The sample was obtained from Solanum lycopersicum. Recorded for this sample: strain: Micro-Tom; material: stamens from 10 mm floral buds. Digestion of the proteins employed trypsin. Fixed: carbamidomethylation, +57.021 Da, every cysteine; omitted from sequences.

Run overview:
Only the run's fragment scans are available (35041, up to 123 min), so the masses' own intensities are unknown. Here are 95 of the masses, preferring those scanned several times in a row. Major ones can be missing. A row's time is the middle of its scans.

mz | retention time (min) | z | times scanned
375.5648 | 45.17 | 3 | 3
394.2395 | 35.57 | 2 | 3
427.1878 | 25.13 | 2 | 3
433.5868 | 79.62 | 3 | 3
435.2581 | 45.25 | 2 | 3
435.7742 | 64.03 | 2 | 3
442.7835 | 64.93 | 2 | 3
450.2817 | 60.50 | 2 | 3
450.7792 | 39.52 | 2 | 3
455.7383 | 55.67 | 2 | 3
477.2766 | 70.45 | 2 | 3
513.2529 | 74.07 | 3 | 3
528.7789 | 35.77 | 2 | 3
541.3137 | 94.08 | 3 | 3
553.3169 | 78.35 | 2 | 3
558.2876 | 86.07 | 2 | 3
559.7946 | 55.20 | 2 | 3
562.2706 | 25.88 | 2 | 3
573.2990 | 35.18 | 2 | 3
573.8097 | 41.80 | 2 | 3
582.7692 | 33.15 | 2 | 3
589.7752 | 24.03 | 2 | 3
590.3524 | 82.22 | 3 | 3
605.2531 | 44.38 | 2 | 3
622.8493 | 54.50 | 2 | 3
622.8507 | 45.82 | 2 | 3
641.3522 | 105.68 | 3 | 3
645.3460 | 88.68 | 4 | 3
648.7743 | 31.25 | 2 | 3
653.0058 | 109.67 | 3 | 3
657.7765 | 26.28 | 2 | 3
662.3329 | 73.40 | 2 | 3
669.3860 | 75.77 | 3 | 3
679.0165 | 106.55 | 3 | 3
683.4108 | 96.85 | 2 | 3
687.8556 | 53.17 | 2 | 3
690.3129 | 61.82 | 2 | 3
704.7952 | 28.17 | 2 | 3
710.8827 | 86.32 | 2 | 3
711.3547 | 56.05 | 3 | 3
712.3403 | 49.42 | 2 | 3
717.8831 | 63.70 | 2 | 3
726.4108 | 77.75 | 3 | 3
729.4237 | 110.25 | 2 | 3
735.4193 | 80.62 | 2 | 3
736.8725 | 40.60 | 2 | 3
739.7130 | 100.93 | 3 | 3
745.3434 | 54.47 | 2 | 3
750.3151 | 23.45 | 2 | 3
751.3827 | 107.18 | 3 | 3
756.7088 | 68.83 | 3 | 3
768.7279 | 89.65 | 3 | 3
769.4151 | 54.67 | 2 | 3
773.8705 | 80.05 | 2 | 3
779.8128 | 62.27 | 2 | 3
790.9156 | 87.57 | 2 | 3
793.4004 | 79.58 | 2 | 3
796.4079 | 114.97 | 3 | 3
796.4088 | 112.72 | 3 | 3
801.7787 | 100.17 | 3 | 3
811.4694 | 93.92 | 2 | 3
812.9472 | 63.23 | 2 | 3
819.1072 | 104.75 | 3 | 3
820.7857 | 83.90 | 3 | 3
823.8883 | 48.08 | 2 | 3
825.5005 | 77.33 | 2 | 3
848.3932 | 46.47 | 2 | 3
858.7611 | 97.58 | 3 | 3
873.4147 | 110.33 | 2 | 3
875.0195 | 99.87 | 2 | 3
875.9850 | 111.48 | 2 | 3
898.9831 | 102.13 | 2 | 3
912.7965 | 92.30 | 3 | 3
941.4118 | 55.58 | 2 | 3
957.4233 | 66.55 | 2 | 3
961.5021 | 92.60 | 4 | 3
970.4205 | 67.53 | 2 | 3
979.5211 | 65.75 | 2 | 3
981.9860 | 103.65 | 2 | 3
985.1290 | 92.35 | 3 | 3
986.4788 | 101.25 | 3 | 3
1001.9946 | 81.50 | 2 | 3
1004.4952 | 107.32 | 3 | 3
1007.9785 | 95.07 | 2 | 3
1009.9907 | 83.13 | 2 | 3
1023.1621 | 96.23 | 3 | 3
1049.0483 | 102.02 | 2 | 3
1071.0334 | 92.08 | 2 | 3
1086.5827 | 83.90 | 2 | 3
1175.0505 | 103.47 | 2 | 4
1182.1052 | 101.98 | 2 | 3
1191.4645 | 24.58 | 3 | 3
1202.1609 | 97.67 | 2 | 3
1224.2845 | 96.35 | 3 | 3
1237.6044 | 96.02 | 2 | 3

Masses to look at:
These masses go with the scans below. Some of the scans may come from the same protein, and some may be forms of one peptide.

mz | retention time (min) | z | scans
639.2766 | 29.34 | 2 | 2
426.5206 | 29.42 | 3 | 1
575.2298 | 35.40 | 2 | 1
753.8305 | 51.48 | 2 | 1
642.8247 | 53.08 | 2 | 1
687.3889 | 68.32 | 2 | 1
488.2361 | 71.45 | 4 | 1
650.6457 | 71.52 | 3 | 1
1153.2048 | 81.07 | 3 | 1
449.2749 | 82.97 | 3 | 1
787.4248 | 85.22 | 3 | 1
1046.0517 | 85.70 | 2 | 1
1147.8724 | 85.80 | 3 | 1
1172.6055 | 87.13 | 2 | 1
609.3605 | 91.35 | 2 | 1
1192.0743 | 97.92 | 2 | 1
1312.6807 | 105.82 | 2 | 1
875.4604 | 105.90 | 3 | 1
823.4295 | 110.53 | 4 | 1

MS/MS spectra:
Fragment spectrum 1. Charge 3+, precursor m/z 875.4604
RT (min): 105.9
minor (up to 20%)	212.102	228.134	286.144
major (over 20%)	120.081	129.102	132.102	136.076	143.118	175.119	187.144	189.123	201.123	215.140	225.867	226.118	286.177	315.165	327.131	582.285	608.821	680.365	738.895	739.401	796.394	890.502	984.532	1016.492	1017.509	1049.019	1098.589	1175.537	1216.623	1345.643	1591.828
Candidates: {"TLAVDLPQINEVDPNDPLKSFEGI": "fairly confident, 90%"}
Source protein: SGNH hydrolase-type esterase domain-containing protein (LOC101247090, A0A3Q7FQ67)
Marked peaks:
120.081: imm F
132.102: y1+
187.144: a2+
189.123: y2+
215.140: b2+
286.177: b3+
327.131: internal DPN
608.821: y11++
680.365: y6+
890.502: y8+
1216.623: y11+

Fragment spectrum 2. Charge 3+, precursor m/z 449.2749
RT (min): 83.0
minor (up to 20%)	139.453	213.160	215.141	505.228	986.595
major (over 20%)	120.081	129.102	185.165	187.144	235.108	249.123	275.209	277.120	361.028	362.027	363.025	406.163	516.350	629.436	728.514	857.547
Candidates: {"IVFEEVIGALKK": "confident, 99%"}
Source protein: SGNH hydrolase-type esterase domain-containing protein (LOC101247090, A0A3Q7FQ67)
Marked peaks:
120.081: imm F
129.102: y1-H2O+
185.165: a2+
213.160: b2+
249.123: internal FE-CO
275.209: y2+
277.120: internal FE
406.163: internal FEE
505.228: internal VFEE
516.350: y5+
629.436: y6+
728.514: y7+
857.547: y8+
986.595: y9+

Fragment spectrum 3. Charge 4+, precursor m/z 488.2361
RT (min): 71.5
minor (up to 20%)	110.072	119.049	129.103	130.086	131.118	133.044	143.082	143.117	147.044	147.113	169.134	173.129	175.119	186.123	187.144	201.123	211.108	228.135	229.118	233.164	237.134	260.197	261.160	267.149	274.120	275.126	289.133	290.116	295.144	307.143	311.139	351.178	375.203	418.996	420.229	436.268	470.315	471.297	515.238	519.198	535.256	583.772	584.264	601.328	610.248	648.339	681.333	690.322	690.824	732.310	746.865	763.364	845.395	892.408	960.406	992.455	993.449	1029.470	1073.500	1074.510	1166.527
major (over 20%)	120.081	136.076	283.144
Candidates: {"YFFLNVHHEDIDLCK": "confident, 99%"}
Source protein: MD-2-related lipid-recognition domain-containing protein (LOC101249001, A0A3Q7E8A8)
Marked peaks:
110.072: imm H
120.081: imm F
129.103: y1-H2O+
130.086: y1-NH3+
133.044: imm C(cam)
136.076: imm Y
147.113: y1+
201.123: internal DI-CO
228.135: internal LN
229.118: internal DI
233.164: internal FL-CO
237.134: internal VH
261.160: internal FL
267.149: internal FF-CO
274.120: internal LC
275.126: internal HH
283.144: a2+
289.133: y2-H2O+
290.116: y2-NH3+
295.144: internal FF
307.143: y2+
311.139: b2+
351.178: internal NVH
375.203: internal FLN
420.229: y3+
515.238: y8++
519.198: internal HHED
535.256: y4+
583.772: y9++
648.339: y5+
690.322: y11++
690.824: y11++ isotope
746.865: y12++
763.364: y6+
892.408: y7+
1029.470: y8+
1166.527: y9+

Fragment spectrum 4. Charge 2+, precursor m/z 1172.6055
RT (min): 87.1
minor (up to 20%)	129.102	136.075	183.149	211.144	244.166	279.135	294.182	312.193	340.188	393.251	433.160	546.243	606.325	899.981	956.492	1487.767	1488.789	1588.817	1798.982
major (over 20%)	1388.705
Candidates: {"LSETDPLTVPLQSDEIAGSFPK": "fairly confident, 90%"}
Source protein: GRX1 protein (GRX1, A0A3Q7HVF4)
Marked peaks:
129.102: y1-H2O+
183.149: internal PL-CO
211.144: internal PL
244.166: y2+
294.182: internal PLT-H2O
312.193: internal PLT
433.160: internal SETD
546.243: b5+
606.325: y6+
899.981: y17++
956.492: b9+
1388.705: y13+
1487.767: y14+
1588.817: y15+
1798.982: y17+

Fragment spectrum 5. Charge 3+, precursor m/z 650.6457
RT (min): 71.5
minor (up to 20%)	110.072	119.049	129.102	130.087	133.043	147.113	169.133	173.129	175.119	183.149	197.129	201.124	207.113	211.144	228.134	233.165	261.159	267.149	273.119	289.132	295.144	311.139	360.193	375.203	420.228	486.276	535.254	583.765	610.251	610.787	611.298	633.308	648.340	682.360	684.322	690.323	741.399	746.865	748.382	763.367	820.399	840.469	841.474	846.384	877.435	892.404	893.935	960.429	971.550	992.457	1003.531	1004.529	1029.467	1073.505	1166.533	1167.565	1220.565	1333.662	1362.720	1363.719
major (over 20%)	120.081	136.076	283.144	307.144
Same neutral mass as scan 3, at another charge and at about the same time. The peaks in common include that scan's y5+, y6+, y7+, y8+, y9+, y9++, y11++ and y12++.
Candidates: {"YFFLNVHHEDIDLCK": "confident, 99%"}
Source protein: MD-2-related lipid-recognition domain-containing protein (LOC101249001, A0A3Q7E8A8)
Marked peaks:
110.072: imm H
120.081: imm F
129.102: y1-H2O+
130.087: y1-NH3+
133.043: imm C(cam)
136.076: imm Y
147.113: y1+
228.134: internal LN
233.165: internal FL-CO
261.159: internal FL
267.149: internal FF-CO
283.144: a2+
289.132: y2-H2O+
295.144: internal FF
307.144: y2+
311.139: b2+
375.203: internal FLN
420.228: y3+
535.254: y4+
583.765: y9++
648.340: y5+
690.323: y11++
746.865: y12++
763.367: y6+
820.399: y13++
892.404: y7+
893.935: y14++
1029.467: y8+
1166.533: y9+
Probably co-isolated: ISSANIPVYYVSTAAHVR, 3+, precursor 650.01. Ions: y1+ 175.119, b2+ 201.124, y7+ 741.399, y8+ 840.469, y9+ 1003.531, y12+ 1362.720

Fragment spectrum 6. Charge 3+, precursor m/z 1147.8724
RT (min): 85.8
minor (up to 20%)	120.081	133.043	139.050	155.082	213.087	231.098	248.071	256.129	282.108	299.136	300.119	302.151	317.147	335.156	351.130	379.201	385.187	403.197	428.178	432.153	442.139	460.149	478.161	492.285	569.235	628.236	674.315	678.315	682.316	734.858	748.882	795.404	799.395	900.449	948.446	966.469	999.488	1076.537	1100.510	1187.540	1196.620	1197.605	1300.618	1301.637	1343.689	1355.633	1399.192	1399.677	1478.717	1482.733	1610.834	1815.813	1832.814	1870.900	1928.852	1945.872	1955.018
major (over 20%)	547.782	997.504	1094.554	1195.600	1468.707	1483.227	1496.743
Candidates: {"ETSCPASGDFVISHSQELPGFTPPGSYTLTMK": "fairly confident, 90%"}
Source protein: MD-2-related lipid-recognition domain-containing protein (LOC101249001, A0A3Q7E8A8)
Marked peaks:
120.081: imm F
133.043: imm C(cam)
155.082: internal PG
213.087: b2-H2O+
231.098: b2+
248.071: internal SC
256.129: internal PAS
300.119: b3-H2O+
302.151: internal PGF
379.201: y3+
403.197: internal PGFT
428.178: internal PASGD
460.149: b4-H2O+
478.161: b4+
492.285: y4+
547.782: y10++
628.236: b6-H2O+
748.882: y14++
900.449: y8+
997.504: y9+
1076.537: y10-H2O+
1094.554: y10+
1195.600: y11+
1482.733: y28++
1483.227: y28++ isotope
1496.743: y14+
1928.852: b18-NH3+
1945.872: b18+

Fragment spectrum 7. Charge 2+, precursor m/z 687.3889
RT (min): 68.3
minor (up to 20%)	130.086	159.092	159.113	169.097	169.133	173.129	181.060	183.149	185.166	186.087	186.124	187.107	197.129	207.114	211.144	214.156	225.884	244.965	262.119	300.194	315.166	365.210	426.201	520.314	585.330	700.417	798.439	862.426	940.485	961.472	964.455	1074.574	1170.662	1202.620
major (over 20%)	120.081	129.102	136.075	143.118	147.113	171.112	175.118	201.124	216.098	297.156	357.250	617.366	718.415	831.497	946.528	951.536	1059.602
Candidates: {"VSQIDITPYPIK": "confident, 99%"}
Source protein: MD-2-related lipid-recognition domain-containing protein (LOC101249001, A0A3Q7E8A8)
Marked peaks:
129.102: y1-H2O+
130.086: y1-NH3+
136.075: imm Y
147.113: y1+
159.113: a2+
169.097: b2-H2O+
183.149: internal PI-CO
187.107: b2+
211.144: internal PI
216.098: internal SQ
297.156: b3-H2O+
315.166: b3+
357.250: y3+
520.314: y4+
585.330: y10-H2O++
617.366: y5+
718.415: y6+
831.497: y7+
946.528: y8+
1059.602: y9+

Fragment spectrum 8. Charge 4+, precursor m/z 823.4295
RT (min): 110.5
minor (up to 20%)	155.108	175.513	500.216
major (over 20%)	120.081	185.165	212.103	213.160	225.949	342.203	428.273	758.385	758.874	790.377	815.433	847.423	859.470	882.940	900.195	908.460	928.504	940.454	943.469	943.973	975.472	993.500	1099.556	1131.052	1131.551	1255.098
Candidates: no reliable match

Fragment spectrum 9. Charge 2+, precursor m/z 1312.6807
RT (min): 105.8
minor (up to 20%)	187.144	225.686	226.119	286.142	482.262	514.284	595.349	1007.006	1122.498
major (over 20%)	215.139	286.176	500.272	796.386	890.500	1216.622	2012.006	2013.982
The same neutral mass as scan 1, at another charge and at about the same time. Recurring here: scan 1's b2+, b3+, y8+ and y11+.
Candidates: {"TLAVDLPQINEVDPNDPLKSFEGI": "fairly confident, 90%"}
Source protein: SGNH hydrolase-type esterase domain-containing protein (LOC101247090, A0A3Q7FQ67)
Marked peaks:
187.144: a2+
215.139: b2+
226.119: internal PQ
286.142: internal AVD
286.176: b3+
482.262: b5-H2O+
500.272: b5+
595.349: b6-H2O+
890.500: y8+
1216.622: y11+
2012.006: y18+

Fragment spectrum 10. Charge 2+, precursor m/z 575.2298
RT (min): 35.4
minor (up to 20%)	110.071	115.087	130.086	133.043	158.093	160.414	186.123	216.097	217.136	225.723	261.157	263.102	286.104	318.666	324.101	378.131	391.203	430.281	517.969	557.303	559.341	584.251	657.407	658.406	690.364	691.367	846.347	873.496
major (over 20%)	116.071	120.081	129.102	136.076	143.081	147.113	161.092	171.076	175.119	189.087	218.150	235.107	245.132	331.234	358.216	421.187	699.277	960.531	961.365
Candidates: {"STDFDYCNK": "confident, 99%"}
Source protein: MD-2-related lipid-recognition domain-containing protein (LOC101249001, A0A3Q7E8A8)
Marked peaks:
120.081: imm F
129.102: y1-H2O+
130.086: y1-NH3+
133.043: imm C(cam)
136.076: imm Y
147.113: y1+
161.092: a2+
171.076: b2-H2O+
189.087: b2+
261.157: y2+
286.104: b3-H2O+
378.131: internal DFD
421.187: y3+
584.251: y4+
699.277: y5+
846.347: y6+
961.365: y7+

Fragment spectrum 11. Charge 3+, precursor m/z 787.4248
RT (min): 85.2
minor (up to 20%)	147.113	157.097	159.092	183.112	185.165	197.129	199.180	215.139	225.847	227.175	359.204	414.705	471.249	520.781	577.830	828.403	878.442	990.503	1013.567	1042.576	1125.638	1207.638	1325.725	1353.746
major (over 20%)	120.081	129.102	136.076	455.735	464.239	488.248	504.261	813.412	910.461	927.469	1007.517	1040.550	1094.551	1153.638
Candidates: {"GRWPTTEVILISPPPIDEPSR": "confident, 99%"}
Source protein: SGNH hydrolase-type esterase domain-containing protein (LOC101247090, A0A3Q7FQ67)
Marked peaks:
159.092: imm W
199.180: internal IL-CO
227.175: internal IL
359.204: y3+
414.705: b7++
455.735: y8++
464.239: b8++
488.248: y4+
504.261: y9++
520.781: b9++
813.412: y7+
828.403: b7+
910.461: y8+
927.469: b8+
1007.517: y9+
1040.550: b9+
1094.551: y10+
1125.638: a10+
1153.638: b10+
1207.638: y11+
1353.746: b12+

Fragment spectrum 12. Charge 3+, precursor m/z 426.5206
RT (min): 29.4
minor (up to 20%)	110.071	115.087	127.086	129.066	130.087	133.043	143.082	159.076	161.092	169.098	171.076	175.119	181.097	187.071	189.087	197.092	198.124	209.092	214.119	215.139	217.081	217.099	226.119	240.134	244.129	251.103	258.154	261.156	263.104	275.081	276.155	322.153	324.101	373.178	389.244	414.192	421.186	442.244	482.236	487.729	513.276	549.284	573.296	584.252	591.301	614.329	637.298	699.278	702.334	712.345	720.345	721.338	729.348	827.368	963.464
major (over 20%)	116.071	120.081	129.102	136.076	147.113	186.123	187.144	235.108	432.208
Against scan 10, this peptide measures about 128.09 Da heavier. Shared peaks include scan 10's b2+ and y1+. Shifted by that mass: that scan's y2+ to 389.244 (y3+ here), y3+ to 549.284 (y4+ here), y4+ to 712.345 (y5+ here), y5+ to 827.368 (y6+ here).
Candidates: {"STDFDYCNKK": "confident, 98%"}
Source protein: MD-2-related lipid-recognition domain-containing protein (LOC101249001, A0A3Q7E8A8)
Marked peaks:
120.081: imm F
129.102: y1-H2O+
130.087: y1-NH3+
133.043: imm C(cam)
136.076: imm Y
147.113: y1+
161.092: a2+
171.076: b2-H2O+
189.087: b2+
389.244: y3+
414.192: y6++
487.729: y7++
549.284: y4+
712.345: y5+
827.368: y6+

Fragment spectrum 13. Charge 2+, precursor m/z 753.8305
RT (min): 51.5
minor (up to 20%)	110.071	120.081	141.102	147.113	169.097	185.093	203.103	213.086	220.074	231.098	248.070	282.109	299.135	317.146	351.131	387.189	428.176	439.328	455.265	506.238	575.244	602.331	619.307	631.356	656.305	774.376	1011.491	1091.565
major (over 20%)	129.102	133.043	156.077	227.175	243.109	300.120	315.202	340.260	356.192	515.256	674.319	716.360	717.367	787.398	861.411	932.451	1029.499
Candidates: {"ETSCPASGDFVISH": "confident, 99%"}
Source protein: MD-2-related lipid-recognition domain-containing protein (LOC101249001, A0A3Q7E8A8)
Marked peaks:
110.071: imm H
120.081: imm F
133.043: imm C(cam)
141.102: internal PA-CO
156.077: y1+
169.097: internal PA
203.103: a2+
213.086: b2-H2O+
220.074: internal SC-CO
231.098: b2+
243.109: y2+
248.070: internal SC
300.120: b3-H2O+
356.192: y3+
428.176: internal PASGD
455.265: y4+
515.256: y10++
575.244: internal PASGDF
602.331: y5+
717.367: y6+
774.376: y7+
861.411: y8+
932.451: y9+
1011.491: y10-H2O+
1029.499: y10+

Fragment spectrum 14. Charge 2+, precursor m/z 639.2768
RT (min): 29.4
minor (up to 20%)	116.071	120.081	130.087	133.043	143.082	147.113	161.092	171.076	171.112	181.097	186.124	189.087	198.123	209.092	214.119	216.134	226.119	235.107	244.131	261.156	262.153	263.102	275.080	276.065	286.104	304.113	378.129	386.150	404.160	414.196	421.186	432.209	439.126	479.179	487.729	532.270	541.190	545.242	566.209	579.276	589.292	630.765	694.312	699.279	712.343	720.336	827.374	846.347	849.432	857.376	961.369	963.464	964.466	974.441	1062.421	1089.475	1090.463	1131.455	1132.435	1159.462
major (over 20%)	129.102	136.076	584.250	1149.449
The same neutral mass as scan 12, at another charge and at about the same time. Recurring here: scan 12's b2+, y1+, y5+, y6+, y6++ and y7++.
Candidates: {"STDFDYCNKK": "confident, 98%"}
Source protein: MD-2-related lipid-recognition domain-containing protein (LOC101249001, A0A3Q7E8A8)
Marked peaks:
120.081: imm F
129.102: y1-H2O+
130.087: y1-NH3+
133.043: imm C(cam)
136.076: imm Y
147.113: y1+
161.092: a2+
171.076: b2-H2O+
189.087: b2+
286.104: b3-H2O+
304.113: b3+
378.129: internal DFD
414.196: y6++
439.126: internal DYC
479.179: internal TDFD
487.729: y7++
541.190: internal DFDY
545.242: y8++
566.209: b5+
630.765: p-NH3++
712.343: y5+
827.374: y6+
974.441: y7+
1089.475: y8+
1131.455: b9+

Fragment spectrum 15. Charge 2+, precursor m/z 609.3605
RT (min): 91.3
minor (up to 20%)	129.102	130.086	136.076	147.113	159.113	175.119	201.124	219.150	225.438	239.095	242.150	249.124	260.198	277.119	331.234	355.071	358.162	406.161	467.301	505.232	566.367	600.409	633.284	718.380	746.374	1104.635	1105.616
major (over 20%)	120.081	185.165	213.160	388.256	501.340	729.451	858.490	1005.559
Against scan 2, the neutral mass is about 128.10 Da lighter. Recurring here: that scan's b2+. Moved by the same mass: scan 2's y2+ to 147.113 (y1+ here), y5+ to 388.256 (y4+ here), y6+ to 501.340 (y5+ here), y7+ to 600.409 (y6+ here), y8+ to 729.451 (y7+ here).
Candidates: {"IVFEEVIGALK": "confident, 99%"}
Source protein: SGNH hydrolase-type esterase domain-containing protein (LOC101247090, A0A3Q7FQ67)
Marked peaks:
120.081: imm F
129.102: y1-H2O+
130.086: y1-NH3+
147.113: y1+
185.165: a2+
213.160: b2+
242.150: internal IGA
249.124: internal FE-CO
260.198: y2+
277.119: internal FE
331.234: y3+
358.162: internal EEV
388.256: y4+
406.161: internal FEE
501.340: y5+
505.232: internal VFEE
600.409: y6+
729.451: y7+
858.490: y8+
1005.559: y9+
1104.635: y10+

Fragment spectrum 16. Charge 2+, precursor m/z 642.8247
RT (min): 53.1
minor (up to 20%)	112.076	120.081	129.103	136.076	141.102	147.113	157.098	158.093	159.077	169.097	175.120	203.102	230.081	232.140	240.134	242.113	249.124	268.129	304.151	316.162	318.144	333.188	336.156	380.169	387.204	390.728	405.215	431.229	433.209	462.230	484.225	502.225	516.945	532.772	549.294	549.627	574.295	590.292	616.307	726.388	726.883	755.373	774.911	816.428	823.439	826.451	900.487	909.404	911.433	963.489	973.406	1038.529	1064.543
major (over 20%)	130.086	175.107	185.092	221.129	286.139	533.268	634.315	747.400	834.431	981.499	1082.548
Candidates: {"TTTFSITAETGR": "confident, 99%"}
Source protein: MD-2-related lipid-recognition domain-containing protein (LOC101249001, A0A3Q7E8A8)
Marked peaks:
120.081: imm F
158.093: y1-NH3+
159.077: internal TG
175.107: a2+
175.120: y1+
185.092: b2-H2O+
203.102: b2+
221.129: internal TF-CO
232.140: y2+
249.124: internal TF
286.139: b3-H2O+
304.151: b3+
316.162: y3-NH3+
318.144: internal TFS-H2O
333.188: y3+
336.156: internal TFS
433.209: b4-H2O+
462.230: y4+
532.772: y10-H2O++
533.268: y5+
616.307: y6-H2O+
634.315: y6+
747.400: y7+
816.428: y8-H2O+
834.431: y8+
963.489: y9-H2O+
981.499: y9+
1064.543: y10-H2O+
1082.548: y10+

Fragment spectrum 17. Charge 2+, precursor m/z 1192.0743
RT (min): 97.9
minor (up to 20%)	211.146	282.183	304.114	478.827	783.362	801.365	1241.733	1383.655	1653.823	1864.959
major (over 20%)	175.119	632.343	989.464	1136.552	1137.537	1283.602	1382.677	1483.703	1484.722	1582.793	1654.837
Candidates: {"SESESPLAVTVFFGANDASLADR": "fairly confident, 90%"}
Source protein: SGNH hydrolase-type esterase domain-containing protein (LOC101247090, A0A3Q7FQ67)
Marked peaks:
175.119: y1+
211.146: internal PL
282.183: internal PLA
304.114: b3+
632.343: y6+
783.362: b8-H2O+
801.365: b8+
989.464: y10+
1136.552: y11+
1283.602: y12+
1382.677: y13+
1483.703: y14+
1582.793: y15+
1653.823: y16+

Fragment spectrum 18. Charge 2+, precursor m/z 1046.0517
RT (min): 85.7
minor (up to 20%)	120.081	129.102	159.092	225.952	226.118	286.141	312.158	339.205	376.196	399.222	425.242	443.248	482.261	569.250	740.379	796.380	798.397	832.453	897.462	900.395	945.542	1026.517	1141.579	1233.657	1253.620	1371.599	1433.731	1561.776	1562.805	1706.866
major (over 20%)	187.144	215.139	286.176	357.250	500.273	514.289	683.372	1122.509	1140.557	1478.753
Against scan 9, the neutral mass is about 533.26 Da lighter. Shared peaks include that scan's b2+, b3+ and b5+. Moved by the same mass: that scan's y8+ to 357.250 (y3+ here), y11+ to 683.372 (y6+ here), y18+ to 1478.753 (y13+ here).
Candidates: {"TLAVDLPQINEVDPNDPLK": "confident, 99%"}
Source protein: SGNH hydrolase-type esterase domain-containing protein (LOC101247090, A0A3Q7FQ67)
Marked peaks:
129.102: y1-H2O+
187.144: a2+
215.139: b2+
226.118: internal PQ
286.141: internal AVD
286.176: b3+
312.158: internal VDP
339.205: internal LPQ
357.250: y3+
399.222: internal LAVD
425.242: internal VDLP
482.261: b5-H2O+
500.273: b5+
683.372: y6+
798.397: y7+
897.462: y8+
1026.517: y9+
1140.557: y10+
1253.620: y11+
1478.753: y13+
1706.866: y15+

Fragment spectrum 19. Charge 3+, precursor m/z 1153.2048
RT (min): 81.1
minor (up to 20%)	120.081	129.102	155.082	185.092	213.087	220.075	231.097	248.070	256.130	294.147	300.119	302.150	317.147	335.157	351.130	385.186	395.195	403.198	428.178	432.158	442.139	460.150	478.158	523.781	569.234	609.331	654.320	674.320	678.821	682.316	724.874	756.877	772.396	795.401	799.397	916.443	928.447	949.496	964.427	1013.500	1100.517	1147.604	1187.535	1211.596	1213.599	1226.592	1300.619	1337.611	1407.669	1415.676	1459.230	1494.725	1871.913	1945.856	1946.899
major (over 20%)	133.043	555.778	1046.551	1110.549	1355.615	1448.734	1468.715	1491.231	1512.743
Compared with scan 6, this peptide measures about 16.00 Da heavier. Recurring here: scan 6's b2+, b4+ and b18+. Shifted by that mass, divided by the ion's charge: that scan's y3+ to 395.195, y8+ to 916.443, y9+ to 1013.500, y10+ to 1110.549, y10++ to 555.778.
Candidates: {"ETSCPASGDFVISHSQELPGFTPPGSYTLTM[Oxidation]K": "fairly confident, 90%"}
Source protein: MD-2-related lipid-recognition domain-containing protein (LOC101249001, A0A3Q7E8A8)
Marked peaks:
120.081: imm F
129.102: y1-H2O+
133.043: imm C(cam)
155.082: internal PG
213.087: b2-H2O+
220.075: internal SC-CO
231.097: b2+
248.070: internal SC
256.130: internal PAS
294.147: y2+
300.119: b3-H2O+
302.150: internal PGF
395.195: y3+
403.198: internal PGFT
428.178: internal PASGD
460.150: b4-H2O+
478.158: b4+
523.781: y10-CH4SO++
555.778: y10++
609.331: y5+
724.874: y14-CH4SO++
756.877: y14++
772.396: y6+
916.443: y8+
949.496: y9-CH4SO+
964.427: b18-H2O++
1013.500: y9+
1046.551: y10-CH4SO+
1110.549: y10+
1147.604: y11-CH4SO+
1211.596: y11+
1415.676: y13+
1448.734: y14-CH4SO+
1494.725: y14-H2O+
1512.743: y14+
1945.856: b18+

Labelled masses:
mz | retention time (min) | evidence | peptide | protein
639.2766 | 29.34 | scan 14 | STDFDYCNKK | MD-2-related lipid-recognition domain-containing protein (A0A3Q7E8A8)
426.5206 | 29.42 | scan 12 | STDFDYCNKK | MD-2-related lipid-recognition domain-containing protein (A0A3Q7E8A8)
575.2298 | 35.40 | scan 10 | STDFDYCNK | MD-2-related lipid-recognition domain-containing protein (A0A3Q7E8A8)
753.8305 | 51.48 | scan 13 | ETSCPASGDFVISH | MD-2-related lipid-recognition domain-containing protein (A0A3Q7E8A8)
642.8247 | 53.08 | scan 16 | TTTFSITAETGR | MD-2-related lipid-recognition domain-containing protein (A0A3Q7E8A8)
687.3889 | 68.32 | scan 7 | VSQIDITPYPIK | MD-2-related lipid-recognition domain-containing protein (A0A3Q7E8A8)
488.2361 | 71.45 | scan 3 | YFFLNVHHEDIDLCK | MD-2-related lipid-recognition domain-containing protein (A0A3Q7E8A8)
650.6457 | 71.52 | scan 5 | YFFLNVHHEDIDLCK | MD-2-related lipid-recognition domain-containing protein (A0A3Q7E8A8)
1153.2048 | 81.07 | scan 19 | ETSCPASGDFVISHSQELPGFTPPGSYTLTM[Oxidation]K | MD-2-related lipid-recognition domain-containing protein (A0A3Q7E8A8)
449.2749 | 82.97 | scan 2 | IVFEEVIGALKK | SGNH hydrolase-type esterase domain-containing protein (A0A3Q7FQ67)
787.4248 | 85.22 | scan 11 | GRWPTTEVILISPPPIDEPSR | SGNH hydrolase-type esterase domain-containing protein (A0A3Q7FQ67)
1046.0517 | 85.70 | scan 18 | TLAVDLPQINEVDPNDPLK | SGNH hydrolase-type esterase domain-containing protein (A0A3Q7FQ67)
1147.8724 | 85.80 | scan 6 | ETSCPASGDFVISHSQELPGFTPPGSYTLTMK | MD-2-related lipid-recognition domain-containing protein (A0A3Q7E8A8)
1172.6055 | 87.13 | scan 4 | LSETDPLTVPLQSDEIAGSFPK | GRX1
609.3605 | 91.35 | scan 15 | IVFEEVIGALK | SGNH hydrolase-type esterase domain-containing protein (A0A3Q7FQ67)
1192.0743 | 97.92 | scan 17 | SESESPLAVTVFFGANDASLADR | SGNH hydrolase-type esterase domain-containing protein (A0A3Q7FQ67)
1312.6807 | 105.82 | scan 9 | TLAVDLPQINEVDPNDPLKSFEGI | SGNH hydrolase-type esterase domain-containing protein (A0A3Q7FQ67)
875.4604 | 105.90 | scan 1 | TLAVDLPQINEVDPNDPLKSFEGI | SGNH hydrolase-type esterase domain-containing protein (A0A3Q7FQ67)
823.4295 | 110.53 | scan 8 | unassigned | -

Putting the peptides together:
- Scans 1, 2, 9, 11, 15, 17 and 18: 6 peptides of SGNH hydrolase-type esterase domain-containing protein (LOC101247090, A0A3Q7FQ67). These scans cover residues 63-85, 110-130, 199-210 and 217-240 of its 240 residues.
- Scans 3, 5, 6, 7, 10, 12, 13, 14, 16 and 19: 7 peptides of MD-2-related lipid-recognition domain-containing protein (LOC101249001, A0A3Q7E8A8). These scans cover residues 27-36, 43-54, 58-69 and 82-128 of its 159 residues.